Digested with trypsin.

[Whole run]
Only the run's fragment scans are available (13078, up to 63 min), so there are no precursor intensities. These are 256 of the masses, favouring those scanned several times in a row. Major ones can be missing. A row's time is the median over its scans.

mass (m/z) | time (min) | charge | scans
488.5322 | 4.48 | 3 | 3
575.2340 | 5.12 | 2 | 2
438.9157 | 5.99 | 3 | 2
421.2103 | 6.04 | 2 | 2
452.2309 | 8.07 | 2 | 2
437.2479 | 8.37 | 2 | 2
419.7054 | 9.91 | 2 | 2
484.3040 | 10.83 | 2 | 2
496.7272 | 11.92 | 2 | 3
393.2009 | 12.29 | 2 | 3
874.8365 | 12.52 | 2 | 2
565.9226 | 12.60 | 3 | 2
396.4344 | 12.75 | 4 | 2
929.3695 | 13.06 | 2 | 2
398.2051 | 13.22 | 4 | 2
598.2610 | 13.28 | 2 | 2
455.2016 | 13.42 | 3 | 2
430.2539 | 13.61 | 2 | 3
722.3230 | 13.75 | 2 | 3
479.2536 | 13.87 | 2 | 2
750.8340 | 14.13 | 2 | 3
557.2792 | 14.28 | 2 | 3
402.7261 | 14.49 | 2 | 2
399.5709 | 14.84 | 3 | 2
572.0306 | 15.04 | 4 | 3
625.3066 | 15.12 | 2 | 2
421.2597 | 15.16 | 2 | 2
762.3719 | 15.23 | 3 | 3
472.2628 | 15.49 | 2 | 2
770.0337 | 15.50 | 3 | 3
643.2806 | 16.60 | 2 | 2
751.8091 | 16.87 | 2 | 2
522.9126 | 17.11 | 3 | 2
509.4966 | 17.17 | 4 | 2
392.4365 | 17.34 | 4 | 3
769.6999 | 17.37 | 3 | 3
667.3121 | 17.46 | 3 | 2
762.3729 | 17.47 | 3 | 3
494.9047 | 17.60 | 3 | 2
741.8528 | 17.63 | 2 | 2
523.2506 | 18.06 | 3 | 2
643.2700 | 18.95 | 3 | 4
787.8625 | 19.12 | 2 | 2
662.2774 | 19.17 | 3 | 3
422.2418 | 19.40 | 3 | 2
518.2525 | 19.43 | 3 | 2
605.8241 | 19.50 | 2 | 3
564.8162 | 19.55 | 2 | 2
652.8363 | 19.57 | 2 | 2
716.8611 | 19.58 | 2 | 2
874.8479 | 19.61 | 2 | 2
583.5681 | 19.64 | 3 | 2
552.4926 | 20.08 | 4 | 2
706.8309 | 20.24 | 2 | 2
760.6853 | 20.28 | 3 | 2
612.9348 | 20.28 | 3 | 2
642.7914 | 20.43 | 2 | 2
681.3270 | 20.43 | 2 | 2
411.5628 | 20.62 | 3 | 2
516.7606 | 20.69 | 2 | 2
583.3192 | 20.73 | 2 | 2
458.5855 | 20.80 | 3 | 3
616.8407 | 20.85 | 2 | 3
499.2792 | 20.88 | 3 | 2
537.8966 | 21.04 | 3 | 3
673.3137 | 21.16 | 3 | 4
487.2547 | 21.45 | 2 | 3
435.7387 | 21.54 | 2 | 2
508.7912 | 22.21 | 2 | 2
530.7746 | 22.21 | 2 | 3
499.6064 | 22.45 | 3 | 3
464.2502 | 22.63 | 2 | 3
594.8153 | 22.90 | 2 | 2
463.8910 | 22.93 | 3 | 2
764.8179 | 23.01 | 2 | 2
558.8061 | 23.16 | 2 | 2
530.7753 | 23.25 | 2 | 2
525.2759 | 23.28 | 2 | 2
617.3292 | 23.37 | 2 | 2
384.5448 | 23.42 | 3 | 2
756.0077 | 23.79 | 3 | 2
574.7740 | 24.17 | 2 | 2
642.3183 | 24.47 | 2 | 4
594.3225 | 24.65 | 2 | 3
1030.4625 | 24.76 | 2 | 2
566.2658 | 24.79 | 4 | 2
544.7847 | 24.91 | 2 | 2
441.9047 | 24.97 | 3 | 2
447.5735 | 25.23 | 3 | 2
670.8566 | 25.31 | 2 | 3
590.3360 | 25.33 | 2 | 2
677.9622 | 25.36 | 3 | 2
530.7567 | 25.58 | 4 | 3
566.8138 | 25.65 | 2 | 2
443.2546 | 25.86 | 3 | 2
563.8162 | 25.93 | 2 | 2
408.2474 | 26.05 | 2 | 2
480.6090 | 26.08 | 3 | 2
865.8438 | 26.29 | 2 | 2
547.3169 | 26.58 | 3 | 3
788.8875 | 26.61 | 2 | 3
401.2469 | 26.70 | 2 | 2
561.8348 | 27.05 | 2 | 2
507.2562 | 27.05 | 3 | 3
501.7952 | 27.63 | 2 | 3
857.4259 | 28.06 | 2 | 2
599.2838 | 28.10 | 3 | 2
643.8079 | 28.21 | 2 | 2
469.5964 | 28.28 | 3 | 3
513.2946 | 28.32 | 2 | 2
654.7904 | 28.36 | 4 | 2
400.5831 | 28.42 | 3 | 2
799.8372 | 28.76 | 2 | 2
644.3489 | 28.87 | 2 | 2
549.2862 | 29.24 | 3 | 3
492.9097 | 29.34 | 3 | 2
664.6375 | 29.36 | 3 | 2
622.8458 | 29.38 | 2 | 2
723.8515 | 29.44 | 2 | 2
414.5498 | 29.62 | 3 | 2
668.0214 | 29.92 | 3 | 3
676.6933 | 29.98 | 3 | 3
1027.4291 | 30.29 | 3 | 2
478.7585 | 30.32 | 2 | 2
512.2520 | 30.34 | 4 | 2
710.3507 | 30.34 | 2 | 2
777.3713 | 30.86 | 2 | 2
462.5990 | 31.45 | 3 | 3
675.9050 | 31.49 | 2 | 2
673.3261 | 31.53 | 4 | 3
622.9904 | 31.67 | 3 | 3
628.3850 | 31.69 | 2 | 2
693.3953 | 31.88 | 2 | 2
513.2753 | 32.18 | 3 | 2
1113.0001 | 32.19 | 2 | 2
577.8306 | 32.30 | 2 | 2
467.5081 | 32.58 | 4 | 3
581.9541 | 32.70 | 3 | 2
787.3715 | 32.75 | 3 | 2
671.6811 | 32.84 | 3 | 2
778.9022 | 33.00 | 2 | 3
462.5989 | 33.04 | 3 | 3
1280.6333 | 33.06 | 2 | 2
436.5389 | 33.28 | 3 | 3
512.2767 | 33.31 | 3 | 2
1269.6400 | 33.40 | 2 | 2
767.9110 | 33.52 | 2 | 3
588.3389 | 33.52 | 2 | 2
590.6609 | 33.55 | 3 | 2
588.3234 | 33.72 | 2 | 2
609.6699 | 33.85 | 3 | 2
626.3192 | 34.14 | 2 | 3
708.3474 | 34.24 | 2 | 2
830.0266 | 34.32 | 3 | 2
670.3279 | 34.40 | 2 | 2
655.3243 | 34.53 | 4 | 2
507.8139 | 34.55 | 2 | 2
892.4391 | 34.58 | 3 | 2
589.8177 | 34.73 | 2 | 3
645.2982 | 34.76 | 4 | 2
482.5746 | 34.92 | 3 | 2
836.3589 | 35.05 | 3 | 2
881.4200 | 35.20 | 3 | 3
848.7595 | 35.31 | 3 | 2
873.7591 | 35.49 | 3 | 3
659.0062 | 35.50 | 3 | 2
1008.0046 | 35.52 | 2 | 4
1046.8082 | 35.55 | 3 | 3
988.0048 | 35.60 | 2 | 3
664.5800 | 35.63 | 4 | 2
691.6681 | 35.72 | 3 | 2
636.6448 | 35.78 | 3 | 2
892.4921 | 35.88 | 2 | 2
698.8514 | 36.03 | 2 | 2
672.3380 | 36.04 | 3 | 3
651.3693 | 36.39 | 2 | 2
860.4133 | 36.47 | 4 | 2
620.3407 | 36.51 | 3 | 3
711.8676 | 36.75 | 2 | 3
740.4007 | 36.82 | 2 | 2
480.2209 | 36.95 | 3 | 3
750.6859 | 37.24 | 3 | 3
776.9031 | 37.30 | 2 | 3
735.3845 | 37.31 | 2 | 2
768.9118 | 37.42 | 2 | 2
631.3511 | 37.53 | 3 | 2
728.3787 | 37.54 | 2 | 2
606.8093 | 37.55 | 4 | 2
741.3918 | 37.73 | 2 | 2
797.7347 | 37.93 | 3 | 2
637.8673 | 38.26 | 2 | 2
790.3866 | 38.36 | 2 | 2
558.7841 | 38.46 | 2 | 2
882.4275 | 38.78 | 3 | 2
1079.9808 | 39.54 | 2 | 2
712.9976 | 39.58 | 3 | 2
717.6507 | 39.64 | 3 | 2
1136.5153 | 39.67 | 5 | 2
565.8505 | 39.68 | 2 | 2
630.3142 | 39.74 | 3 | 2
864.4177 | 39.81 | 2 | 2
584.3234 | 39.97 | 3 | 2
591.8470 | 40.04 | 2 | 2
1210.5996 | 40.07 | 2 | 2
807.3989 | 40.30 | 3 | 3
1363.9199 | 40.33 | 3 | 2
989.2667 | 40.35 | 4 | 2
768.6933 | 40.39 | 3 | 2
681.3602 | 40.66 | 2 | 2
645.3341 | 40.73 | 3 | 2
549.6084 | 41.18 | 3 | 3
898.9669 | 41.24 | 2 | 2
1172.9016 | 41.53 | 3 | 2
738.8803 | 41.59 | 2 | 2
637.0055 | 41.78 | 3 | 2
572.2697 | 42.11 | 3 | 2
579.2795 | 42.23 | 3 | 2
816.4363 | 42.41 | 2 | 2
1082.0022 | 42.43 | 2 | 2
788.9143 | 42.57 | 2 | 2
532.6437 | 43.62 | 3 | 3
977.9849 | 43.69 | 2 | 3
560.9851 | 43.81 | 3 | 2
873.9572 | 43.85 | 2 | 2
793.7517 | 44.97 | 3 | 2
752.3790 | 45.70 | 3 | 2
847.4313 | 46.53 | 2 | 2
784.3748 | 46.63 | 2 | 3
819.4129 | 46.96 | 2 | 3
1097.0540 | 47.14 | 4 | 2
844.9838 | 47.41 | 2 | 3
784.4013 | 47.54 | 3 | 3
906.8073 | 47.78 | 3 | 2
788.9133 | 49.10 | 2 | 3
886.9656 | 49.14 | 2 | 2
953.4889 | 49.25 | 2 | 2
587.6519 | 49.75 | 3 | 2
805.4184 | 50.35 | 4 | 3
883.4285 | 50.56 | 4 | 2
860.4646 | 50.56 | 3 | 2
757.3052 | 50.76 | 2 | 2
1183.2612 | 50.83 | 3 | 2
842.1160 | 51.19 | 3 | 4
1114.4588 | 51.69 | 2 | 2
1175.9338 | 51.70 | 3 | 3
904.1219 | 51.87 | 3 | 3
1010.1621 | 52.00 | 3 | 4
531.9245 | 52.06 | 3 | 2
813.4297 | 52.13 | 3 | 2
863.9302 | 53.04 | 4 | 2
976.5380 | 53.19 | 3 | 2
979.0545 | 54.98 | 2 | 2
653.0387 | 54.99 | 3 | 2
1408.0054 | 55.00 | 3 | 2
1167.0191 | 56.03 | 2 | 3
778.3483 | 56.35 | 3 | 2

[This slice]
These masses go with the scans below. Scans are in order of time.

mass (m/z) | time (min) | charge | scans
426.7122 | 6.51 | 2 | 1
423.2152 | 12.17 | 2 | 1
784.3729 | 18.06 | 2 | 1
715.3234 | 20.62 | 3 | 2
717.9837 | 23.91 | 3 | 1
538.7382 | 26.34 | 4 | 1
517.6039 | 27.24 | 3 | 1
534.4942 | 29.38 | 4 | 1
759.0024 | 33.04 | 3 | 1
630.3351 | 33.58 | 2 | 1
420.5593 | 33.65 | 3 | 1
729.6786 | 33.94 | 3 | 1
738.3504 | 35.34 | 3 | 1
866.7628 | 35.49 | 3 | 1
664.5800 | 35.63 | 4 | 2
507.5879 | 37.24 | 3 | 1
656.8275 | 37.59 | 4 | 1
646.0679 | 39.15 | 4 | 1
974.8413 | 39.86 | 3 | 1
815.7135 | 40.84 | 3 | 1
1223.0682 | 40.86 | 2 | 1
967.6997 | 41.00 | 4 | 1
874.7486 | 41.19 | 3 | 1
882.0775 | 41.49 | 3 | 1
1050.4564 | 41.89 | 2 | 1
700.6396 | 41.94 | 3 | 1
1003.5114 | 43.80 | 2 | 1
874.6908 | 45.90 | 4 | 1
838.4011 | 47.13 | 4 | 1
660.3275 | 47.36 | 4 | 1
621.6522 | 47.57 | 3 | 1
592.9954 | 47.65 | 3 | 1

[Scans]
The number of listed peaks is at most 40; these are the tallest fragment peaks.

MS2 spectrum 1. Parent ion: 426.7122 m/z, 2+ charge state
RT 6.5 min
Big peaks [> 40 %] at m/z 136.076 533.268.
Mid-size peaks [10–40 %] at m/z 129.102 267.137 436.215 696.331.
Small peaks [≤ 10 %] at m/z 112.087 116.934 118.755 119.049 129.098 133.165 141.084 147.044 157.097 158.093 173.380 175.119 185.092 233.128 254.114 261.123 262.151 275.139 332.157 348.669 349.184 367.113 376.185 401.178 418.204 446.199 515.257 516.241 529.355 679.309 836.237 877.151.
Proposed peptide: GVYPSSSR (prob. 99%)
Peak annotations:
| m/z | ion |
|---|---|
| 112.087 | immonium R-NH3 |
| 129.102 | a2 |
| 136.076 | immonium Y |
| 157.097 | b2 |
| 158.093 | y1-NH3 |
| 175.119 | y1 |
| 185.092 | PS internal |
| 233.128 | YP-CO internal |
| 261.123 | YP internal |
| 262.151 | y2 |
| 267.137 | y5²⁺ |
| 332.157 | y3-NH3 |
| 348.669 | y6²⁺ |
| 349.184 | y3 |
| 418.204 | precursor-NH3²⁺ |
| 436.215 | y4 |
| 515.257 | y5-H2O |
| 516.241 | y5-NH3 |
| 533.268 | y5 |
| 679.309 | y6-NH3 |
| 696.331 | y6 |

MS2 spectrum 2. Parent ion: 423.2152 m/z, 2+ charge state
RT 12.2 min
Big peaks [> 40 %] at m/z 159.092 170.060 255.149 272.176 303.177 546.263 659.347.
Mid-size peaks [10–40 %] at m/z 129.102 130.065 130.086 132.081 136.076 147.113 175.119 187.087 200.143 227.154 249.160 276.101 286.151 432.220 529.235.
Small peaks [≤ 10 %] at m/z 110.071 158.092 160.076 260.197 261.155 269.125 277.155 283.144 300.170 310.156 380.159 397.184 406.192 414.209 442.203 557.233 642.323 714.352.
Proposed peptide: WIADGQR (prob. 75%)
Peak annotations:
| m/z | ion |
|---|---|
| 158.092 | y1-NH3 |
| 159.092 | immonium W |
| 175.119 | y1 |
| 272.176 | a2 |
| 286.151 | y2-NH3 |
| 300.170 | b2 |
| 303.177 | y2 |
| 414.209 | precursor-H2O²⁺ |
| 529.235 | y5-NH3 |
| 546.263 | y5 |
| 642.323 | y6-NH3 |
| 659.347 | y6 |

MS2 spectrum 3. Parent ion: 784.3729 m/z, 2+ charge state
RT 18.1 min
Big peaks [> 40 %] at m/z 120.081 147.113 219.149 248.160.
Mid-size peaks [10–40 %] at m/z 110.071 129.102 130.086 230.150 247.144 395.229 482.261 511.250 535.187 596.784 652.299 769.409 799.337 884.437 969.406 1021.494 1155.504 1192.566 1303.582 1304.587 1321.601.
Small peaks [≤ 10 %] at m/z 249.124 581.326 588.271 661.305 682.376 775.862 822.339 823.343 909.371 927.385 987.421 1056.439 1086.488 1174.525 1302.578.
Proposed peptide: FVEGNHDSTVSFTK (prob. 99%)
Peak annotations:
| m/z | ion |
|---|---|
| 110.071 | immonium H |
| 120.081 | immonium F |
| 129.102 | y1-H2O |
| 130.086 | y1-NH3 |
| 147.113 | y1 |
| 219.149 | a2 |
| 230.150 | y2-H2O |
| 247.144 | b2 |
| 248.160 | y2 |
| 249.124 | FT internal |
| 395.229 | y3 |
| 482.261 | y4 |
| 511.250 | y9²⁺ |
| 581.326 | y5 |
| 588.271 | y11-NH3²⁺ |
| 596.784 | y11²⁺ |
| 652.299 | y12-H2O²⁺ |
| 661.305 | y12²⁺ |
| 682.376 | y6 |
| 769.409 | y7 |
| 775.862 | precursor-NH3²⁺ |
| 799.337 | b7 |
| 884.437 | y8 |
| 969.406 | b9-H2O |
| 987.421 | b9 |
| 1021.494 | y9 |
| 1086.488 | b10 |
| 1155.504 | b11-H2O |
| 1192.566 | y11 |
| 1302.578 | b12-H2O |
| 1303.582 | b12-H2O+i |
| 1304.587 | y12-NH3 |
| 1321.601 | y12 |

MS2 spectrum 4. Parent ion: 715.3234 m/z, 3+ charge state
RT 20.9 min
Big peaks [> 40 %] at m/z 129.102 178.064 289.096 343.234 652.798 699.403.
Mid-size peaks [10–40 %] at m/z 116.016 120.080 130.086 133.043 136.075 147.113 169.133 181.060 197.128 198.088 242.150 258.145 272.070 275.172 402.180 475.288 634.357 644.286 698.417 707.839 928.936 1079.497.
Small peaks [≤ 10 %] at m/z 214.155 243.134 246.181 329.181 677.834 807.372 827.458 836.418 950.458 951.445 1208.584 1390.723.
Proposed peptide: C[Carbamidomethyl]QLEN[Deamidated]GSFKENSDYQPVK (prob. 90%)
Peak annotations:
| m/z | ion |
|---|---|
| 120.080 | immonium F |
| 129.102 | y1-H2O |
| 130.086 | y1-NH3 |
| 133.043 | a1 |
| 136.075 | immonium Y |
| 147.113 | y1 |
| 169.133 | PV-CO internal |
| 197.128 | PV internal |
| 214.155 | QL-CO internal |
| 242.150 | QL internal |
| 243.134 | LE internal |
| 246.181 | y2 |
| 258.145 | KE internal |
| 272.070 | b2-NH3 |
| 289.096 | b2 |
| 343.234 | y3 |
| 402.180 | b3 |
| 634.357 | y5 |
| 677.834 | y11²⁺ |
| 807.372 | y14²⁺ |
| 836.418 | y7 |
| 950.458 | y8 |
| 1079.497 | y9 |

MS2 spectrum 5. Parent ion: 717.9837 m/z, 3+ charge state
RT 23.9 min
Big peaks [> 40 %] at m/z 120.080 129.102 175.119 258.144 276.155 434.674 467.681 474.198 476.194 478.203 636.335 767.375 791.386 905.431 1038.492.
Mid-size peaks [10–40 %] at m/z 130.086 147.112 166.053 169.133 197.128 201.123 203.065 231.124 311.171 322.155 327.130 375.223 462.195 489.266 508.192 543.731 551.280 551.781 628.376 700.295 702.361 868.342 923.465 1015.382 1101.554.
Proposed peptide: DDKHEQDM[Oxidation]VN[Deamidated]GVMFNVEK (prob. 90%)
Peak annotations:
| m/z | ion |
|---|---|
| 120.080 | immonium F |
| 129.102 | y1-H2O |
| 130.086 | y1-NH3 |
| 147.112 | y1 |
| 203.065 | a2 |
| 258.144 | y2-H2O |
| 276.155 | y2 |
| 375.223 | y3 |
| 434.674 | b7²⁺ |
| 478.203 | b4-H2O |
| 489.266 | y4 |
| 508.192 | b8²⁺ |
| 636.335 | y5 |
| 767.375 | y6 |
| 868.342 | b7 |
| 923.465 | y8 |
| 1015.382 | b8 |
| 1038.492 | y9 |

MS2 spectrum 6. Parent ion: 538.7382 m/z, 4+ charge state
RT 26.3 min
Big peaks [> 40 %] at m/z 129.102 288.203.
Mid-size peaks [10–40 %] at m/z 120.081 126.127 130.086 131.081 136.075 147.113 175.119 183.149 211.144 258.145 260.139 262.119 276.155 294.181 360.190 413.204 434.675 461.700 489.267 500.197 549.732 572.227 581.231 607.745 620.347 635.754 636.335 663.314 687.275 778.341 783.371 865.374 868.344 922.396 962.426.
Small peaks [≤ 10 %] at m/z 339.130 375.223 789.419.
Same neutral mass as scan 5, at another charge, but 2 min later. A modification may sit on another residue here, which would move the fragments between the two sites. Recurring here: scan 5's b7, b7²⁺, y1, y2, y3, y4 and y5.
Proposed peptide: DDKHEQDMVN[Deamidated]GVM[Oxidation]FNVEK (prob. 90%)
Peak annotations:
| m/z | ion |
|---|---|
| 120.081 | immonium F |
| 129.102 | y1-H2O |
| 130.086 | y1-NH3 |
| 147.113 | y1 |
| 258.145 | y2-H2O |
| 276.155 | y2 |
| 375.223 | y3 |
| 434.675 | b7²⁺ |
| 489.267 | y4 |
| 500.197 | b8²⁺ |
| 549.732 | b9²⁺ |
| 635.754 | b11²⁺ |
| 636.335 | y5 |
| 783.371 | y6 |
| 868.344 | b7 |

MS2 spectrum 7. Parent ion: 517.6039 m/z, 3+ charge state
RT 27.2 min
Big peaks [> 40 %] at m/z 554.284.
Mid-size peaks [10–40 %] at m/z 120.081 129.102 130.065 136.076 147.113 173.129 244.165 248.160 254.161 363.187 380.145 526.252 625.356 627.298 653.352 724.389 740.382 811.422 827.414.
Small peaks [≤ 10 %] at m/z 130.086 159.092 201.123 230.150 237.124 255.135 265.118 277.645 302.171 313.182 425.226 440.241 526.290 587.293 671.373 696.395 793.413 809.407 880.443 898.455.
Proposed peptide: RPWNVASLTYDTK (prob. 99%)
Peak annotations:
| m/z | ion |
|---|---|
| 129.102 | y1-H2O |
| 130.086 | y1-NH3 |
| 136.076 | immonium Y |
| 147.113 | y1 |
| 159.092 | immonium W |
| 173.129 | SL-CO internal |
| 201.123 | SL internal |
| 230.150 | y2-H2O |
| 237.124 | TY-CO internal |
| 248.160 | y2 |
| 254.161 | b2 |
| 265.118 | TY internal |
| 277.645 | b4²⁺ |
| 302.171 | SLT internal |
| 363.187 | y3 |
| 380.145 | TYD internal |
| 440.241 | b3 |
| 526.252 | y4 |
| 526.290 | a4 |
| 554.284 | b4 |
| 625.356 | a5 |
| 627.298 | y5 |
| 653.352 | b5 |
| 696.395 | a6 |
| 724.389 | b6 |
| 740.382 | y6 |
| 793.413 | b7-H2O |
| 809.407 | y7-H2O |
| 811.422 | b7 |
| 827.414 | y7 |
| 880.443 | y8-H2O |
| 898.455 | y8 |

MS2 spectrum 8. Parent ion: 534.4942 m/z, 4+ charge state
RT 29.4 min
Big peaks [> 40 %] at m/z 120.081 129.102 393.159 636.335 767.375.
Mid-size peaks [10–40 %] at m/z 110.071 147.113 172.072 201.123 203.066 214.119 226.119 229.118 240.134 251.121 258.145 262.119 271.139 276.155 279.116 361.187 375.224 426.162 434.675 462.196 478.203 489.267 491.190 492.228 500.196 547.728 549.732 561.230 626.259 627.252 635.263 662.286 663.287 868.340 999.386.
Relative to scan 6, this peptide measures about 16.98 Da lighter. The peaks in common include scan 6's b7²⁺, b8²⁺, b9²⁺, y1, y2, y3, y4 and y5.
Proposed peptide: DDKHEQDMVNGVMFNVEK (prob. 99%)
Peak annotations:
| m/z | ion |
|---|---|
| 110.071 | immonium H |
| 120.081 | immonium F |
| 129.102 | y1-H2O |
| 147.113 | y1 |
| 172.072 | NG internal |
| 201.123 | VE-CO internal |
| 203.066 | a2 |
| 214.119 | VN internal |
| 229.118 | VE internal |
| 251.121 | MF-CO internal |
| 258.145 | y2-H2O |
| 262.119 | FN internal |
| 271.139 | VNG internal |
| 276.155 | y2 |
| 279.116 | MF internal |
| 361.187 | FNV internal |
| 375.224 | y3 |
| 393.159 | MFN internal |
| 426.162 | b7-NH3²⁺ |
| 434.675 | b7²⁺ |
| 478.203 | b4-H2O |
| 489.267 | y4 |
| 491.190 | b8-H2O²⁺ |
| 492.228 | VMFN internal |
| 500.196 | b8²⁺ |
| 549.732 | b9²⁺ |
| 626.259 | b11-H2O²⁺ |
| 635.263 | b11²⁺ |
| 636.335 | y5 |
| 767.375 | y6 |
| 868.340 | b7 |
| 999.386 | b8 |

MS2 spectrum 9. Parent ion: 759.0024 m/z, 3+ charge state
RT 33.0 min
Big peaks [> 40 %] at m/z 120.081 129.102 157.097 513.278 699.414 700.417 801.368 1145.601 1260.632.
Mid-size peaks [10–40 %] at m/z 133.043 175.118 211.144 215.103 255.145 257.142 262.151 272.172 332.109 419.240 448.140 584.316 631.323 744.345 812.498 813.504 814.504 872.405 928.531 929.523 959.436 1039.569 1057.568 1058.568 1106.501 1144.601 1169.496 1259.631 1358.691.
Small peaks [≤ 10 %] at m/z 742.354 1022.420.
Proposed peptide: IN[Deamidated]NC[Carbamidomethyl]KFDEFFSAGC[Carbamidomethyl]APGSPR (prob. 70%); alternatively INN[Deamidated]C[Carbamidomethyl]KFDEFFSAGC[Carbamidomethyl]APGSPR (prob. 25%)
The peaks do not settle the modification site.
Peak annotations for the leading candidate:
| m/z | ion |
|---|---|
| 120.081 | immonium F |
| 133.043 | immonium C(cam) |
| 175.118 | y1 |
| 255.145 | y2-NH3 |
| 257.142 | y5²⁺ |
| 272.172 | y2 |
| 513.278 | y5 |
| 584.316 | y6 |
| 744.345 | y7 |
| 801.368 | y8 |
| 872.405 | y9 |
| 959.436 | y10 |
| 1022.420 | b8 |
| 1106.501 | y11 |
| 1169.496 | b9 |

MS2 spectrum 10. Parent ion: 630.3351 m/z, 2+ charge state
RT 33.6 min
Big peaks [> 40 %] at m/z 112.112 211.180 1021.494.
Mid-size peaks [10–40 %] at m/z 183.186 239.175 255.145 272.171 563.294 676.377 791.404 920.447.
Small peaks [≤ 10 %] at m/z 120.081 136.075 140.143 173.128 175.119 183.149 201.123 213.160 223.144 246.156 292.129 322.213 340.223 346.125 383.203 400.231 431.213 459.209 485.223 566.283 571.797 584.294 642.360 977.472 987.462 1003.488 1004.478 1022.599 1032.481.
Proposed peptide: [Delta:H(2)C(2)]-VLTEDIYQPR (prob. 70%)
Peak annotations:
| m/z | ion |
|---|---|
| 136.075 | immonium Y |
| 175.119 | y1 |
| 211.180 | a2 |
| 239.175 | b2 |
| 255.145 | y2-NH3 |
| 272.171 | y2 |
| 292.129 | YQ internal |
| 322.213 | b3-H2O |
| 340.223 | b3 |
| 346.125 | TED internal |
| 383.203 | y3-NH3 |
| 400.231 | y3 |
| 459.209 | LTED internal |
| 563.294 | y4 |
| 566.283 | b5-H2O |
| 584.294 | b5 |
| 676.377 | y5 |
| 791.404 | y6 |
| 920.447 | y7 |
| 1003.488 | y8-H2O |
| 1004.478 | y8-NH3 |
| 1021.494 | y8 |

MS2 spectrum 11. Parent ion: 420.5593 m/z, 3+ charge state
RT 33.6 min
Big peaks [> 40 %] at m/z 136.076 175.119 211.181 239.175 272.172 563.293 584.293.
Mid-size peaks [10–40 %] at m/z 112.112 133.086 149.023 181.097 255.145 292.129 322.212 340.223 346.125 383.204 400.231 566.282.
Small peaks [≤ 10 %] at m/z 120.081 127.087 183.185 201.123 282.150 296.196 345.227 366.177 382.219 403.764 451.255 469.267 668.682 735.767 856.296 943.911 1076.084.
Proposed peptide: [Delta:H(2)C(2)]-VLTEDIYQPR (prob. 85%)
Peak annotations:
| m/z | ion |
|---|---|
| 136.076 | immonium Y |
| 175.119 | y1 |
| 211.181 | a2 |
| 239.175 | b2 |
| 255.145 | y2-NH3 |
| 272.172 | y2 |
| 282.150 | y4²⁺ |
| 292.129 | YQ internal |
| 322.212 | b3-H2O |
| 340.223 | b3 |
| 346.125 | TED internal |
| 382.219 | y3-H2O |
| 383.204 | y3-NH3 |
| 400.231 | y3 |
| 451.255 | b4-H2O |
| 469.267 | b4 |
| 563.293 | y4 |
| 566.282 | b5-H2O |
| 584.293 | b5 |

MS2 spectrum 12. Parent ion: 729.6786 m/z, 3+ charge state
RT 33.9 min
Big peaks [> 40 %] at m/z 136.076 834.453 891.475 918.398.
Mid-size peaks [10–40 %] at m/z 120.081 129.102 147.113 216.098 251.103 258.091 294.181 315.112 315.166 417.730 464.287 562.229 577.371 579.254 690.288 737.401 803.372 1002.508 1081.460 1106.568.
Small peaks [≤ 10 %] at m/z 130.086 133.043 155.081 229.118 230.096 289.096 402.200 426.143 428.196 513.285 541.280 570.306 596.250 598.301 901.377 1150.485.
Proposed peptide: KADSC[Carbamidomethyl]QLDYSQGPC[Carbamidomethyl]LGLFK (prob. 99%)
Peak annotations:
| m/z | ion |
|---|---|
| 120.081 | immonium F |
| 129.102 | y1-H2O |
| 130.086 | y1-NH3 |
| 133.043 | immonium C(cam) |
| 136.076 | immonium Y |
| 147.113 | y1 |
| 155.081 | GP internal |
| 216.098 | SQ internal |
| 229.118 | LD internal |
| 230.096 | PC[Carbamidomethyl]-CO internal |
| 251.103 | YS internal |
| 258.091 | PC[Carbamidomethyl] internal |
| 289.096 | C[Carbamidomethyl]Q internal |
| 294.181 | y2 |
| 315.112 | GPC[Carbamidomethyl] internal |
| 315.166 | b3 |
| 402.200 | b4 |
| 417.730 | y7²⁺ |
| 428.196 | GPC[Carbamidomethyl]L internal |
| 464.287 | y4 |
| 541.280 | PC[Carbamidomethyl]LGL internal |
| 562.229 | b5 |
| 577.371 | y5 |
| 690.288 | b6 |
| 737.401 | y6 |
| 803.372 | b7 |
| 834.453 | y7 |
| 891.475 | y8 |
| 901.377 | b8-NH3 |
| 918.398 | b8 |
| 1002.508 | y9-NH3 |
| 1081.460 | b9 |
| 1106.568 | y10 |
| 1150.485 | b10-H2O |

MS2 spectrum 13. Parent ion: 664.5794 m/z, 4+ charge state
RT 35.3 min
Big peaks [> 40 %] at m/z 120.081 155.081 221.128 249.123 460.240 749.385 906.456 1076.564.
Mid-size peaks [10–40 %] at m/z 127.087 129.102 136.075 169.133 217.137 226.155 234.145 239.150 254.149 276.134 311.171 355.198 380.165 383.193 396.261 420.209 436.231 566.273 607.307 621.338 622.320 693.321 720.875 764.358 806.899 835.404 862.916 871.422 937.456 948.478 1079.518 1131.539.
Proposed peptide: QKPDGIFQEDGPVIH[Carbamidomethyl]QEMIGGFR (prob. 40%)
Peak annotations:
| m/z | ion |
|---|---|
| 120.081 | b2-H2O²⁺ |
| 239.150 | b2-H2O |
| 254.149 | GPV internal |
| 311.171 | b6-H2O²⁺ |
| 383.193 | PDGI internal |
| 436.231 | y4 |
| 566.273 | y9²⁺ |
| 621.338 | b6-H2O |
| 622.320 | b6-NH3 |
| 720.875 | y12²⁺ |
| 749.385 | y13²⁺ |
| 806.899 | y14²⁺ |
| 871.422 | y15²⁺ |
| 937.456 | y8 |
| 1131.539 | y9 |

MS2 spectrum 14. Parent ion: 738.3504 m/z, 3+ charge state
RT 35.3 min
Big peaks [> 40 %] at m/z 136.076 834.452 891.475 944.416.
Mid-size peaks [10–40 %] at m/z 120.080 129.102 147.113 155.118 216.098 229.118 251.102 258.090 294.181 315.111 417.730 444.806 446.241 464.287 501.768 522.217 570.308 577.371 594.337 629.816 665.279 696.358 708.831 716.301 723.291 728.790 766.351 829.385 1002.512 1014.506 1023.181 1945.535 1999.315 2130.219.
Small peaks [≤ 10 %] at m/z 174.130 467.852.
Compared with scan 12, this peptide measures about 26.02 Da heavier. Recurring here: that scan's y1, y2, y4, y5, y7, y7²⁺ and y8. Shifted by that mass: that scan's b6 to 716.301, b7 to 829.385, b8 to 944.416.
Proposed peptide: [Delta:H(2)C(2)]-KADSC[Carbamidomethyl]QLDYSQGPC[Carbamidomethyl]LGLFK (prob. 85%)
Peak annotations:
| m/z | ion |
|---|---|
| 120.080 | immonium F |
| 129.102 | y1-H2O |
| 136.076 | immonium Y |
| 147.113 | y1 |
| 155.118 | b1 |
| 216.098 | SQ internal |
| 229.118 | LD internal |
| 251.102 | YS internal |
| 258.090 | PC[Carbamidomethyl] internal |
| 294.181 | y2 |
| 315.111 | GPC[Carbamidomethyl] internal |
| 417.730 | y7²⁺ |
| 446.241 | y8²⁺ |
| 464.287 | y4 |
| 577.371 | y5 |
| 716.301 | b6 |
| 829.385 | b7 |
| 834.452 | y7 |
| 891.475 | y8 |
| 944.416 | b8 |
| 1002.512 | y9-NH3 |

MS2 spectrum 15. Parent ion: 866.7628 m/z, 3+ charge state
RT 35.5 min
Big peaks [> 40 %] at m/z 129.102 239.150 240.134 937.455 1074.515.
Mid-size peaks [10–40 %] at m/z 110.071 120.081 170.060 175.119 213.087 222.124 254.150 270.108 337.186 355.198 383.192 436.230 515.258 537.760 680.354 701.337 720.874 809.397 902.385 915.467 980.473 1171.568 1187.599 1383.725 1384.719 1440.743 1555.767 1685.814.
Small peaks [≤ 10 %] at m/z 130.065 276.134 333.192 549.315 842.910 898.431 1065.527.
Proposed peptide: QKPDGIFQEDGPVIHQEMIGGFR (prob. 99%)
Peak annotations:
| m/z | ion |
|---|---|
| 110.071 | immonium H |
| 120.081 | b2-H2O²⁺ |
| 175.119 | y1 |
| 213.087 | PD internal |
| 239.150 | b2-H2O |
| 240.134 | b2-NH3 |
| 254.150 | GPV internal |
| 270.108 | PDG internal |
| 276.134 | FQ internal |
| 337.186 | b3-NH3 |
| 383.192 | PDGI internal |
| 436.230 | y4 |
| 537.760 | y9²⁺ |
| 549.315 | y5 |
| 680.354 | y6 |
| 720.874 | y13²⁺ |
| 809.397 | y7 |
| 842.910 | y15²⁺ |
| 898.431 | y16-NH3²⁺ |
| 937.455 | y8 |
| 980.473 | y17²⁺ |
| 1065.527 | y19²⁺ |
| 1074.515 | y9 |
| 1171.568 | y21²⁺ |
| 1187.599 | y10 |
| 1383.725 | y12 |
| 1384.719 | y12+i |
| 1440.743 | y13 |
| 1555.767 | y14 |

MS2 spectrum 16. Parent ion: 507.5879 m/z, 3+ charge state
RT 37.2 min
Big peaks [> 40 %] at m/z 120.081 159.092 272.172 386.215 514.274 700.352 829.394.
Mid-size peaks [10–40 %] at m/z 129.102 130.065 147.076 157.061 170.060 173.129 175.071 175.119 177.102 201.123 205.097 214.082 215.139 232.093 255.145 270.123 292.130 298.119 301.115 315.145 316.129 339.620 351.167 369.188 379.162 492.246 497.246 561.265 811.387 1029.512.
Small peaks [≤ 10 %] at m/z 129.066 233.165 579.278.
Proposed peptide: SSGFLSIEWQNPR (prob. 99%)
Peak annotations:
| m/z | ion |
|---|---|
| 120.081 | immonium F |
| 147.076 | a2 |
| 157.061 | b2-H2O |
| 159.092 | immonium W |
| 173.129 | LS-CO internal |
| 175.071 | b2 |
| 175.119 | y1 |
| 177.102 | GF-CO internal |
| 201.123 | LS internal |
| 205.097 | GF internal |
| 214.082 | b3-H2O |
| 232.093 | b3 |
| 255.145 | y2-NH3 |
| 272.172 | y2 |
| 292.130 | SGF internal |
| 298.119 | EW-H2O internal |
| 315.145 | WQ internal |
| 316.129 | EW internal |
| 351.167 | a4 |
| 369.188 | y3-NH3 |
| 379.162 | b4 |
| 386.215 | y3 |
| 492.246 | b5 |
| 497.246 | y4-NH3 |
| 514.274 | y4 |
| 561.265 | b6-H2O |
| 579.278 | b6 |
| 700.352 | y5 |
| 811.387 | y6-H2O |
| 829.394 | y6 |
| 1029.512 | y8 |

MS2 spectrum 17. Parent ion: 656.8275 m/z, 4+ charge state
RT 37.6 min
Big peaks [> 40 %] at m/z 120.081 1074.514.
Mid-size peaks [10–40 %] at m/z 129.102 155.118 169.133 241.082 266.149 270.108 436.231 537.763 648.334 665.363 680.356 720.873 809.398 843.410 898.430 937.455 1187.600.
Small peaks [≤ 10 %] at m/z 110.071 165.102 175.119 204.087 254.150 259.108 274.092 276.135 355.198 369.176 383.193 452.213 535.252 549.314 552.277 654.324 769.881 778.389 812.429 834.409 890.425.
Against scan 15, this peptide measures about 26.01 Da heavier. Recurring here: scan 15's y5, y6, y7, y8, y9, y9²⁺, y10 and y13²⁺.
Proposed peptide: [Delta:H(2)C(2)]-QKPDGIFQEDGPVIHQEMIGGFR (prob. 85%)
Peak annotations:
| m/z | ion |
|---|---|
| 110.071 | immonium H |
| 120.081 | immonium F |
| 175.119 | y1 |
| 254.150 | GPV internal |
| 266.149 | b2-NH3 |
| 270.108 | PDG internal |
| 276.135 | FQ internal |
| 369.176 | DGPV internal |
| 383.193 | PDGI internal |
| 436.231 | y4 |
| 535.252 | b5-NH3 |
| 537.763 | y9²⁺ |
| 549.314 | y5 |
| 552.277 | b5 |
| 648.334 | b6-NH3 |
| 665.363 | b6 |
| 680.356 | y6 |
| 720.873 | y13²⁺ |
| 769.881 | y14-NH3²⁺ |
| 778.389 | y14²⁺ |
| 809.398 | y7 |
| 812.429 | b7 |
| 898.430 | y16-NH3²⁺ |
| 937.455 | y8 |
| 1074.514 | y9 |
| 1187.600 | y10 |

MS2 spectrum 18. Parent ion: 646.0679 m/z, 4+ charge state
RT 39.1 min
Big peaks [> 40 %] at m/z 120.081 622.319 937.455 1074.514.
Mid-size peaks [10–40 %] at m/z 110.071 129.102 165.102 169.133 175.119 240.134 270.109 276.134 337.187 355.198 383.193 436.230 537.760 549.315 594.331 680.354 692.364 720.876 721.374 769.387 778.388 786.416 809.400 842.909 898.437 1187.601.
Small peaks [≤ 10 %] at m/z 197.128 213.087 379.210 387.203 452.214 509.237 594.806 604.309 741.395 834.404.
Relative to scan 15, this peptide measures about 17.02 Da lighter. The peaks in common include that scan's y6, y7, y8, y9, y9²⁺, y10, y13²⁺ and y15²⁺.
Proposed peptide: [Gln->pyro-Glu]-QKPDGIFQEDGPVIHQEMIGGFR (prob. 99%)
Peak annotations:
| m/z | ion |
|---|---|
| 110.071 | immonium H |
| 120.081 | immonium F |
| 169.133 | PV-CO internal |
| 175.119 | y1 |
| 197.128 | PV internal |
| 213.087 | PD internal |
| 240.134 | b2 |
| 270.109 | PDG internal |
| 276.134 | FQ internal |
| 337.187 | b3 |
| 379.210 | y3 |
| 383.193 | PDGI internal |
| 436.230 | y4 |
| 452.214 | b4 |
| 509.237 | b5 |
| 537.760 | y9²⁺ |
| 549.315 | y5 |
| 604.309 | b6-H2O |
| 622.319 | b6 |
| 680.354 | y6 |
| 692.364 | y12²⁺ |
| 720.876 | y13²⁺ |
| 721.374 | y13²⁺+i |
| 741.395 | a7 |
| 769.387 | b7 |
| 778.388 | y14²⁺ |
| 809.400 | y7 |
| 842.909 | y15²⁺ |
| 937.455 | y8 |
| 1074.514 | y9 |
| 1187.601 | y10 |

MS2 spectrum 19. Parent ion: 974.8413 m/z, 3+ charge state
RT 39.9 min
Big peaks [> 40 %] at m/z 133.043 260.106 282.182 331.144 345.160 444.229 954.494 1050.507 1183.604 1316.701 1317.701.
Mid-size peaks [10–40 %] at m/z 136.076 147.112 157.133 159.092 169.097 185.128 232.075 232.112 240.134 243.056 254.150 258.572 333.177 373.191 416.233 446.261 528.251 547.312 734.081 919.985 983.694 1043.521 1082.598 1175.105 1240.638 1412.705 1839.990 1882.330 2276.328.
Proposed peptide: IAC[Carbamidomethyl]VLPALMDGIQSHPHKPFYTIGEK (prob. 90%)
Peak annotations:
| m/z | ion |
|---|---|
| 133.043 | immonium C(cam) |
| 136.076 | immonium Y |
| 147.112 | y1 |
| 157.133 | a2 |
| 169.097 | PA internal |
| 185.128 | b2 |
| 232.075 | AC[Carbamidomethyl] internal |
| 232.112 | C[Carbamidomethyl]V-CO internal |
| 260.106 | C[Carbamidomethyl]V internal |
| 282.182 | LPA internal |
| 331.144 | AC[Carbamidomethyl]V internal |
| 333.177 | y3 |
| 345.160 | b3 |
| 373.191 | C[Carbamidomethyl]VL internal |
| 416.233 | a4 |
| 444.229 | b4 |
| 446.261 | y4 |
| 528.251 | PALMD internal |
| 547.312 | y5 |
| 919.985 | y16²⁺ |
| 954.494 | y8 |
| 1082.598 | y9 |
| 1183.604 | y21²⁺ |
| 1316.701 | y11 |
| 1317.701 | y11+i |

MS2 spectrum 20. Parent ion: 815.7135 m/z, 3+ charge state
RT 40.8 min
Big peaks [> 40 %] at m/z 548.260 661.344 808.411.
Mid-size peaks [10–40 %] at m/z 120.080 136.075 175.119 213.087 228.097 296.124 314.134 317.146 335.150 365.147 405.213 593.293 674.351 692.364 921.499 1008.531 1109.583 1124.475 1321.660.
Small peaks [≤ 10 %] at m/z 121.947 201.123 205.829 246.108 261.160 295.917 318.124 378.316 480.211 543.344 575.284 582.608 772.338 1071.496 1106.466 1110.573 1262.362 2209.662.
Proposed peptide: TSGAYLVDDSDPDTSLFINVC[Carbamidomethyl]R (prob. 99%)
Peak annotations:
| m/z | ion |
|---|---|
| 120.080 | immonium F |
| 136.075 | immonium Y |
| 175.119 | y1 |
| 201.123 | SL internal |
| 213.087 | DP internal |
| 228.097 | b3-H2O |
| 246.108 | b3 |
| 261.160 | LF internal |
| 296.124 | PDT-H2O internal |
| 314.134 | PDT internal |
| 317.146 | b4 |
| 318.124 | y2-NH3 |
| 335.150 | y2 |
| 405.213 | GAYL internal |
| 480.211 | b5 |
| 548.260 | y4 |
| 575.284 | b6-H2O |
| 593.293 | b6 |
| 661.344 | y5 |
| 674.351 | b7-H2O |
| 692.364 | b7 |
| 808.411 | y6 |
| 921.499 | y7 |
| 1008.531 | y8 |
| 1106.466 | b11-H2O |
| 1109.583 | y9 |
| 1124.475 | b11 |
| 1321.660 | y11 |

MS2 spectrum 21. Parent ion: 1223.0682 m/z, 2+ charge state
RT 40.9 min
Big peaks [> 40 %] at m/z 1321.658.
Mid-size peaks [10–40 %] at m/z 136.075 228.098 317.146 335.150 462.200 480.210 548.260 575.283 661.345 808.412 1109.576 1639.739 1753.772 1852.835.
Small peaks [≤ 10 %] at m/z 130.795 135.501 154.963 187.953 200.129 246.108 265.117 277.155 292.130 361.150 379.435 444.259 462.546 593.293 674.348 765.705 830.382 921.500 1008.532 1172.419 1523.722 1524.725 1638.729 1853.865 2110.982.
Same neutral mass as scan 20, at another charge and at about the same time. The peaks in common include scan 20's y2, y4, y5, y6, y7, y8, y9 and y11.
Proposed peptide: TSGAYLVDDSDPDTSLFINVC[Carbamidomethyl]R (prob. 99%)
Peak annotations:
| m/z | ion |
|---|---|
| 136.075 | immonium Y |
| 228.098 | b3-H2O |
| 246.108 | b3 |
| 277.155 | YL internal |
| 292.130 | GAY internal |
| 317.146 | b4 |
| 335.150 | y2 |
| 462.200 | b5-H2O |
| 480.210 | b5 |
| 548.260 | y4 |
| 575.283 | b6-H2O |
| 593.293 | b6 |
| 661.345 | y5 |
| 674.348 | b7-H2O |
| 808.412 | y6 |
| 921.500 | y7 |
| 1008.532 | y8 |
| 1109.576 | y9 |
| 1321.658 | y11 |
| 1523.722 | y13 |
| 1524.725 | y13+i |
| 1638.729 | y14 |
| 1639.739 | y14+i |
| 1753.772 | y15 |
| 1852.835 | y16 |
| 2110.982 | b20 |

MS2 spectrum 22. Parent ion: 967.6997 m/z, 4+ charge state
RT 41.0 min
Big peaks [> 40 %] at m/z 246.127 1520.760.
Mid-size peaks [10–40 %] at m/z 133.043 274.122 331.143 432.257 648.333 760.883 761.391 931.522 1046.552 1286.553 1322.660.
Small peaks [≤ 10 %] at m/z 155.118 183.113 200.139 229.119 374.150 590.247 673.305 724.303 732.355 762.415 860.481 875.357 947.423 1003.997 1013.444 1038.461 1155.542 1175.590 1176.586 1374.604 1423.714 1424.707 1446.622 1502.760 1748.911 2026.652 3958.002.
Proposed peptide: C[Carbamidomethyl]LGGEWSRPQDC[Carbamidomethyl]ISTNC[Carbamidomethyl]VNLPTFEDAVLTDREK (prob. 90%)
Peak annotations:
| m/z | ion |
|---|---|
| 133.043 | a1 |
| 246.127 | a2 |
| 274.122 | b2 |
| 331.143 | b3 |
| 374.150 | NC[Carbamidomethyl]V internal |
| 432.257 | y3 |
| 590.247 | PTFED internal |
| 648.333 | y5 |
| 760.883 | y13²⁺ |
| 761.391 | y13²⁺+i |
| 860.481 | y7 |
| 931.522 | y8 |
| 1003.997 | y17²⁺ |
| 1046.552 | y9 |
| 1175.590 | y10 |
| 1176.586 | y10+i |
| 1286.553 | b11 |
| 1322.660 | y11 |
| 1423.714 | y12 |
| 1424.707 | y12+i |
| 1502.760 | y13-H2O |
| 1520.760 | y13 |

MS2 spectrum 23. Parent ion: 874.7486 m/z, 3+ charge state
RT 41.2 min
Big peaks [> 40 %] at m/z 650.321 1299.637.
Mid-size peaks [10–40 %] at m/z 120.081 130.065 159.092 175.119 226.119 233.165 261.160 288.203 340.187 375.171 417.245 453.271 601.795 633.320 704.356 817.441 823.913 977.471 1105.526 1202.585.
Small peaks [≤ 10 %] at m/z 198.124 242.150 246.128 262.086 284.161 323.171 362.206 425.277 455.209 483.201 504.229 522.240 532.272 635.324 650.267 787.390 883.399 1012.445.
Proposed peptide: FITC[Carbamidomethyl]ISGEWTQPPQC[Carbamidomethyl]IATDELR (prob. 99%)
Peak annotations:
| m/z | ion |
|---|---|
| 120.081 | immonium F |
| 159.092 | immonium W |
| 175.119 | y1 |
| 198.124 | QP-CO internal |
| 226.119 | QP internal |
| 233.165 | a2 |
| 261.160 | b2 |
| 262.086 | TC[Carbamidomethyl] internal |
| 288.203 | y2 |
| 323.171 | QPP internal |
| 362.206 | b3 |
| 375.171 | ITC[Carbamidomethyl] internal |
| 417.245 | y3 |
| 483.201 | PPQC[Carbamidomethyl] internal |
| 504.229 | b4-H2O |
| 522.240 | b4 |
| 532.272 | y4 |
| 601.795 | y10²⁺ |
| 633.320 | y5 |
| 635.324 | b5 |
| 650.321 | y11²⁺ |
| 704.356 | y6 |
| 817.441 | y7 |
| 977.471 | y8 |
| 1105.526 | y9 |
| 1202.585 | y10 |
| 1299.637 | y11 |

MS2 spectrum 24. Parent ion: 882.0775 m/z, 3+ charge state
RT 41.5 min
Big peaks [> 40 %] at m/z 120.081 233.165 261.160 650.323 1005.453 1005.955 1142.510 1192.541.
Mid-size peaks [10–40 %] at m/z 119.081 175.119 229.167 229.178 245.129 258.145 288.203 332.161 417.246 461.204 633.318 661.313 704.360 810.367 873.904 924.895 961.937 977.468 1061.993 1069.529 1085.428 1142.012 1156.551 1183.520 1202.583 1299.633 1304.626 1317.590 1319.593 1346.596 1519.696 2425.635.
Against scan 23, this peptide measures about 21.99 Da heavier. The peaks in common include scan 23's y2, y3, y5, y6, y8, y10, y11 and y11²⁺.
Proposed peptide: FITC[Carbamidomethyl]ISGEWTQPPQC[Carbamidomethyl]IATDELR with a sodium ion in place of a proton (+21.982 Da); the site is not settled (prob. 90%)
Peak annotations:
| m/z | ion |
|---|---|
| 120.081 | immonium F |
| 175.119 | y1 |
| 233.165 | a2 |
| 258.145 | ISG internal |
| 261.160 | b2 |
| 288.203 | y2 |
| 417.246 | y3 |
| 633.318 | y5 |
| 650.323 | y11²⁺ |
| 704.360 | y6 |
| 961.937 | y16²⁺ |
| 977.468 | y8 |
| 1005.453 | y17²⁺ |
| 1005.955 | y17²⁺+i |
| 1061.993 | y18²⁺ |
| 1142.012 | y19²⁺ |
| 1183.520 | y20-H2O²⁺ |
| 1192.541 | y20²⁺ |
| 1202.583 | y10 |
| 1299.633 | y11 |

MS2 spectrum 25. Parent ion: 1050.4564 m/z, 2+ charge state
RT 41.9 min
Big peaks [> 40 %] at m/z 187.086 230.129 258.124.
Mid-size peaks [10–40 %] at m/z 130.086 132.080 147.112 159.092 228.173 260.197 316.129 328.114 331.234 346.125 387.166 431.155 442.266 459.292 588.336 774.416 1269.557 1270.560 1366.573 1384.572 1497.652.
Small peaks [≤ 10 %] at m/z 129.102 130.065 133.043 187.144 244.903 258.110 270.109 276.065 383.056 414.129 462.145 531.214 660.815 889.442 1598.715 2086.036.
Proposed peptide: AWEDTLDGYC[Carbamidomethyl]DWEQAIK (prob. 99%)
Peak annotations:
| m/z | ion |
|---|---|
| 129.102 | y1-H2O |
| 130.086 | y1-NH3 |
| 133.043 | immonium C(cam) |
| 147.112 | y1 |
| 159.092 | immonium W |
| 230.129 | a2 |
| 258.110 | EQ internal |
| 258.124 | b2 |
| 260.197 | y2 |
| 276.065 | C[Carbamidomethyl]D internal |
| 316.129 | WE internal |
| 328.114 | EDT-H2O internal |
| 331.234 | y3 |
| 346.125 | EDT internal |
| 387.166 | b3 |
| 431.155 | WED internal |
| 442.266 | y4-NH3 |
| 459.292 | y4 |
| 462.145 | C[Carbamidomethyl]DW internal |
| 588.336 | y5 |
| 774.416 | y6 |
| 889.442 | y7 |
| 1269.557 | y10 |
| 1270.560 | y10+i |
| 1366.573 | y11-H2O |
| 1384.572 | y11 |
| 1598.715 | y13 |

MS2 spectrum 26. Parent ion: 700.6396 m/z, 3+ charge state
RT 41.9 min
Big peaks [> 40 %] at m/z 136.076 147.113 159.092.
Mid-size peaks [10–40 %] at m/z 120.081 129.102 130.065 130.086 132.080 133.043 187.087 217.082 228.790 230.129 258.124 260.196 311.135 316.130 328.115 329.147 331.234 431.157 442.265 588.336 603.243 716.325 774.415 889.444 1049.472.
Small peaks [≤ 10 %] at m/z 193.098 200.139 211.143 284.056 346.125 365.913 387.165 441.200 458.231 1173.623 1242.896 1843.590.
Same neutral mass as scan 25, at another charge and at about the same time. Recurring here: that scan's b2, b3, y1, y2, y3, y5, y6 and y7.
Proposed peptide: AWEDTLDGYC[Carbamidomethyl]DWEQAIK (prob. 99%)
Peak annotations:
| m/z | ion |
|---|---|
| 129.102 | y1-H2O |
| 130.086 | y1-NH3 |
| 133.043 | immonium C(cam) |
| 136.076 | immonium Y |
| 147.113 | y1 |
| 159.092 | immonium W |
| 217.082 | DT internal |
| 230.129 | a2 |
| 258.124 | b2 |
| 260.196 | y2 |
| 311.135 | EQA-H2O internal |
| 316.130 | WE internal |
| 328.115 | EDT-H2O internal |
| 329.147 | EQA internal |
| 331.234 | y3 |
| 346.125 | EDT internal |
| 387.165 | b3 |
| 431.157 | WED internal |
| 442.265 | y4-NH3 |
| 588.336 | y5 |
| 603.243 | b5 |
| 716.325 | b6 |
| 774.415 | y6 |
| 889.444 | y7 |
| 1049.472 | y8 |

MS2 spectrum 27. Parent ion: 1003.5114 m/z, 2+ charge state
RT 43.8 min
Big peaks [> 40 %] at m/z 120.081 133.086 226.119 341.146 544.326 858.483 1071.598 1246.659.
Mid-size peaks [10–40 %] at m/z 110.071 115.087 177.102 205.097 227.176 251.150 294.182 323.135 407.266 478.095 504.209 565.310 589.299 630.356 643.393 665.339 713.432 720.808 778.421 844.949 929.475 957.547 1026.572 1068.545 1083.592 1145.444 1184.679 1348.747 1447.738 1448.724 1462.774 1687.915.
Proposed peptide: GFNPQDYLNVTNVHLFK (prob. 99%)
Peak annotations:
| m/z | ion |
|---|---|
| 110.071 | immonium H |
| 120.081 | immonium F |
| 177.102 | a2 |
| 205.097 | b2 |
| 294.182 | y2 |
| 341.146 | PQD internal |
| 407.266 | y3 |
| 504.209 | PQDY internal |
| 544.326 | y4 |
| 643.393 | y5 |
| 858.483 | y7 |
| 957.547 | y8 |
| 1071.598 | y9 |
| 1184.679 | y10 |
| 1462.774 | y12 |
Probably co-isolated: LLFWGGSYGGAGQPQLISR (2+), giving b2 227.176, y6 713.432, y10 1026.572, y11 1083.592, y12 1246.659, y15 1447.738

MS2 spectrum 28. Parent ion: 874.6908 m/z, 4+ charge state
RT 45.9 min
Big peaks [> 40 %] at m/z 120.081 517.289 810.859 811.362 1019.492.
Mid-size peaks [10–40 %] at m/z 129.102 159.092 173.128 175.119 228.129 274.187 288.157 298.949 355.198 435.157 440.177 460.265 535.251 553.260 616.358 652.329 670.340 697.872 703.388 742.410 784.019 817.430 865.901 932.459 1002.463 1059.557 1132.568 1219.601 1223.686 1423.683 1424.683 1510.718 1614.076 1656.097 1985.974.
Proposed peptide: ESGPSLVKPSQTLSLTC[Carbamidomethyl]TVSGFSLSDNSVGWVR (prob. 90%)
Peak annotations:
| m/z | ion |
|---|---|
| 120.081 | immonium F |
| 159.092 | immonium W |
| 175.119 | y1 |
| 274.187 | y2 |
| 288.157 | TVS internal |
| 355.198 | GPSL internal |
| 440.177 | b5-H2O |
| 460.265 | y3 |
| 517.289 | y4 |
| 553.260 | b6-H2O |
| 616.358 | y5 |
| 652.329 | b7-H2O |
| 670.340 | b7 |
| 697.872 | b14-NH3²⁺ |
| 703.388 | y6 |
| 817.430 | y7 |
| 932.459 | y8 |
| 1002.463 | y9-NH3 |
| 1019.492 | y9 |
| 1132.568 | y10 |
| 1219.601 | y11 |
| 1423.683 | y13 |
| 1424.683 | y13+i |
| 1510.718 | y14 |

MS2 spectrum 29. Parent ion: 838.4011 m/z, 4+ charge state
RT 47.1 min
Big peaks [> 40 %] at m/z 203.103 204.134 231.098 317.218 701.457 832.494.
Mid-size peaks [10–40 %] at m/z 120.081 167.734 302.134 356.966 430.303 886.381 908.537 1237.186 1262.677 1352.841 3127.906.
Proposed peptide: TEAEGC[Carbamidomethyl]DC[Carbamidomethyl]LQGFQLVHSLGGGTGSGMGTLLLGK (prob. 60%)
Peak annotations:
| m/z | ion |
|---|---|
| 120.081 | immonium F |
| 203.103 | a2 |
| 204.134 | y2 |
| 231.098 | b2 |
| 302.134 | b3 |
| 317.218 | y3 |
| 430.303 | y4 |
| 701.457 | y7 |
| 832.494 | y8 |

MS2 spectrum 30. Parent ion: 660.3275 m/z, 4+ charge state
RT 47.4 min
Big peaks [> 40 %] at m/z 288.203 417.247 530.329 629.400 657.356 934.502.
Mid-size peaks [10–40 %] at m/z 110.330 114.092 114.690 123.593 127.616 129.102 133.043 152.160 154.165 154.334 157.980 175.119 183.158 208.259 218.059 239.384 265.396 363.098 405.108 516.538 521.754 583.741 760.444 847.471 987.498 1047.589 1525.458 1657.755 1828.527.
Proposed peptide: TKDLQAIC[Carbamidomethyl]GISC[Carbamidomethyl]DELSSMVLELR (prob. 98%)
Peak annotations:
| m/z | ion |
|---|---|
| 133.043 | immonium C(cam) |
| 175.119 | y1 |
| 218.059 | C[Carbamidomethyl]G internal |
| 288.203 | y2 |
| 363.098 | SC[Carbamidomethyl]D internal |
| 405.108 | C[Carbamidomethyl]DE internal |
| 417.247 | y3 |
| 530.329 | y4 |
| 629.400 | y5 |
| 657.356 | b6 |
| 760.444 | y6 |
| 847.471 | y7 |
| 934.502 | y8 |
| 987.498 | b9 |
| 1047.589 | y9 |

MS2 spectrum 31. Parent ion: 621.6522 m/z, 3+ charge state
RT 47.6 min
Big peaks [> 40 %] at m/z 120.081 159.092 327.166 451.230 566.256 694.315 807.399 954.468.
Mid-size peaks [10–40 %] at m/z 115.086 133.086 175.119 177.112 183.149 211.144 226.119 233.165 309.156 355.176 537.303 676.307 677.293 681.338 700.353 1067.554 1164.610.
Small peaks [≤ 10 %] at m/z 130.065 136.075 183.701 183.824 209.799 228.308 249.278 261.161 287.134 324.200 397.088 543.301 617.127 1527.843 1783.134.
Proposed peptide: VSWPQTPIFIQDFER (prob. 99%)
Peak annotations:
| m/z | ion |
|---|---|
| 120.081 | immonium F |
| 159.092 | immonium W |
| 175.119 | y1 |
| 183.149 | PI-CO internal |
| 211.144 | PI internal |
| 226.119 | y3²⁺ |
| 233.165 | IF-CO internal |
| 261.161 | IF internal |
| 287.134 | y2-NH3 |
| 309.156 | PQT-H2O internal |
| 327.166 | PQT internal |
| 355.176 | b3-H2O |
| 451.230 | y3 |
| 537.303 | PQTPI internal |
| 566.256 | y4 |
| 676.307 | y5-H2O |
| 677.293 | y5-NH3 |
| 681.338 | b6-H2O |
| 694.315 | y5 |
| 807.399 | y6 |
| 954.468 | y7 |
| 1067.554 | y8 |
| 1164.610 | y9 |

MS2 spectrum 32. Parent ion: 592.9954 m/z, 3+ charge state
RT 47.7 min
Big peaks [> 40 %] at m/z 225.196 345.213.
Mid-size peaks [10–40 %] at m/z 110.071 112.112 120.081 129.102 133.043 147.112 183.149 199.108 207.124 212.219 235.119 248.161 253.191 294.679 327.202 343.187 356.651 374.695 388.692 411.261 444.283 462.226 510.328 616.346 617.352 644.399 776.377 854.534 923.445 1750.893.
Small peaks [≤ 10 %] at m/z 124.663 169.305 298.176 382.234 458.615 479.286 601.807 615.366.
Proposed peptide: [Delta:H(2)C(2)]-LLEPHC[Carbamidomethyl]FPLSLVPTK (prob. 85%)
Peak annotations:
| m/z | ion |
|---|---|
| 110.071 | immonium H |
| 112.112 | a1 |
| 120.081 | immonium F |
| 129.102 | y1-H2O |
| 133.043 | immonium C(cam) |
| 147.112 | y1 |
| 199.108 | PT internal |
| 207.124 | PH-CO internal |
| 225.196 | a2 |
| 235.119 | PH internal |
| 248.161 | y2 |
| 253.191 | b2 |
| 298.176 | PLS internal |
| 327.202 | y3-H2O |
| 345.213 | y3 |
| 382.234 | b3 |
| 388.692 | b6²⁺ |
| 411.261 | PLSL internal |
| 444.283 | y4 |
| 462.226 | b7²⁺ |
| 479.286 | b4 |
| 510.328 | PLSLV internal |
| 601.807 | b10-H2O²⁺ |
| 616.346 | b5 |
| 644.399 | y6 |
| 776.377 | b6 |
| 854.534 | y8 |
| 923.445 | b7 |

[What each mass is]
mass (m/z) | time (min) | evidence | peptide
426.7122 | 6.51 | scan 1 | GVYPSSSR
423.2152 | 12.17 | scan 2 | WIADGQR (uncertain)
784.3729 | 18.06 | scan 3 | FVEGNHDSTVSFTK
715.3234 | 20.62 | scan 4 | C[Carbamidomethyl]QLEN[Deamidated]GSFKENSDYQPVK
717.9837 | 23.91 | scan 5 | DDKHEQDM[Oxidation]VN[Deamidated]GVMFNVEK
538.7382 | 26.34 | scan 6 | DDKHEQDMVN[Deamidated]GVM[Oxidation]FNVEK
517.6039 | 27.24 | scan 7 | RPWNVASLTYDTK
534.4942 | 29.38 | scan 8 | DDKHEQDMVNGVMFNVEK
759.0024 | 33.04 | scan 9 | IN[Deamidated]NC[Carbamidomethyl]KFDEFFSAGC[Carbamidomethyl]APGSPR (site uncertain)
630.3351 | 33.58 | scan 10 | [Delta:H(2)C(2)]-VLTEDIYQPR (uncertain)
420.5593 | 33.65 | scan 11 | [Delta:H(2)C(2)]-VLTEDIYQPR
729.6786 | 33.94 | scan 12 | KADSC[Carbamidomethyl]QLDYSQGPC[Carbamidomethyl]LGLFK
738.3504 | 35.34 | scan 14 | [Delta:H(2)C(2)]-KADSC[Carbamidomethyl]QLDYSQGPC[Carbamidomethyl]LGLFK
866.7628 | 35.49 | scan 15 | QKPDGIFQEDGPVIHQEMIGGFR
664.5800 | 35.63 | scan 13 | QKPDGIFQEDGPVIH[Carbamidomethyl]QEMIGGFR (only a guess)
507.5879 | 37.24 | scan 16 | SSGFLSIEWQNPR
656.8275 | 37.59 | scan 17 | [Delta:H(2)C(2)]-QKPDGIFQEDGPVIHQEMIGGFR
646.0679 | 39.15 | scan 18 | [Gln->pyro-Glu]-QKPDGIFQEDGPVIHQEMIGGFR
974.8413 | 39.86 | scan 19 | IAC[Carbamidomethyl]VLPALMDGIQSHPHKPFYTIGEK
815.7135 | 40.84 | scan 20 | TSGAYLVDDSDPDTSLFINVC[Carbamidomethyl]R
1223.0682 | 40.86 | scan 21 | TSGAYLVDDSDPDTSLFINVC[Carbamidomethyl]R
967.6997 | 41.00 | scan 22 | C[Carbamidomethyl]LGGEWSRPQDC[Carbamidomethyl]ISTNC[Carbamidomethyl]VNLPTFEDAVLTDREK
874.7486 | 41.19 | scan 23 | FITC[Carbamidomethyl]ISGEWTQPPQC[Carbamidomethyl]IATDELR
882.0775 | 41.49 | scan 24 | FITC[Carbamidomethyl]ISGEWTQPPQC[Carbamidomethyl]IATDELR with a sodium ion in place of a proton (+21.982 Da); the site is not settled
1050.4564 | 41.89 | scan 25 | AWEDTLDGYC[Carbamidomethyl]DWEQAIK
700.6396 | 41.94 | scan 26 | AWEDTLDGYC[Carbamidomethyl]DWEQAIK
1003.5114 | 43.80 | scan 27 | GFNPQDYLNVTNVHLFK
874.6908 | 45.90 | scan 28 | ESGPSLVKPSQTLSLTC[Carbamidomethyl]TVSGFSLSDNSVGWVR
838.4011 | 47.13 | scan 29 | TEAEGC[Carbamidomethyl]DC[Carbamidomethyl]LQGFQLVHSLGGGTGSGMGTLLLGK (uncertain)
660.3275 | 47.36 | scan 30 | TKDLQAIC[Carbamidomethyl]GISC[Carbamidomethyl]DELSSMVLELR
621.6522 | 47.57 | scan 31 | VSWPQTPIFIQDFER
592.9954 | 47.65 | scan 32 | [Delta:H(2)C(2)]-LLEPHC[Carbamidomethyl]FPLSLVPTK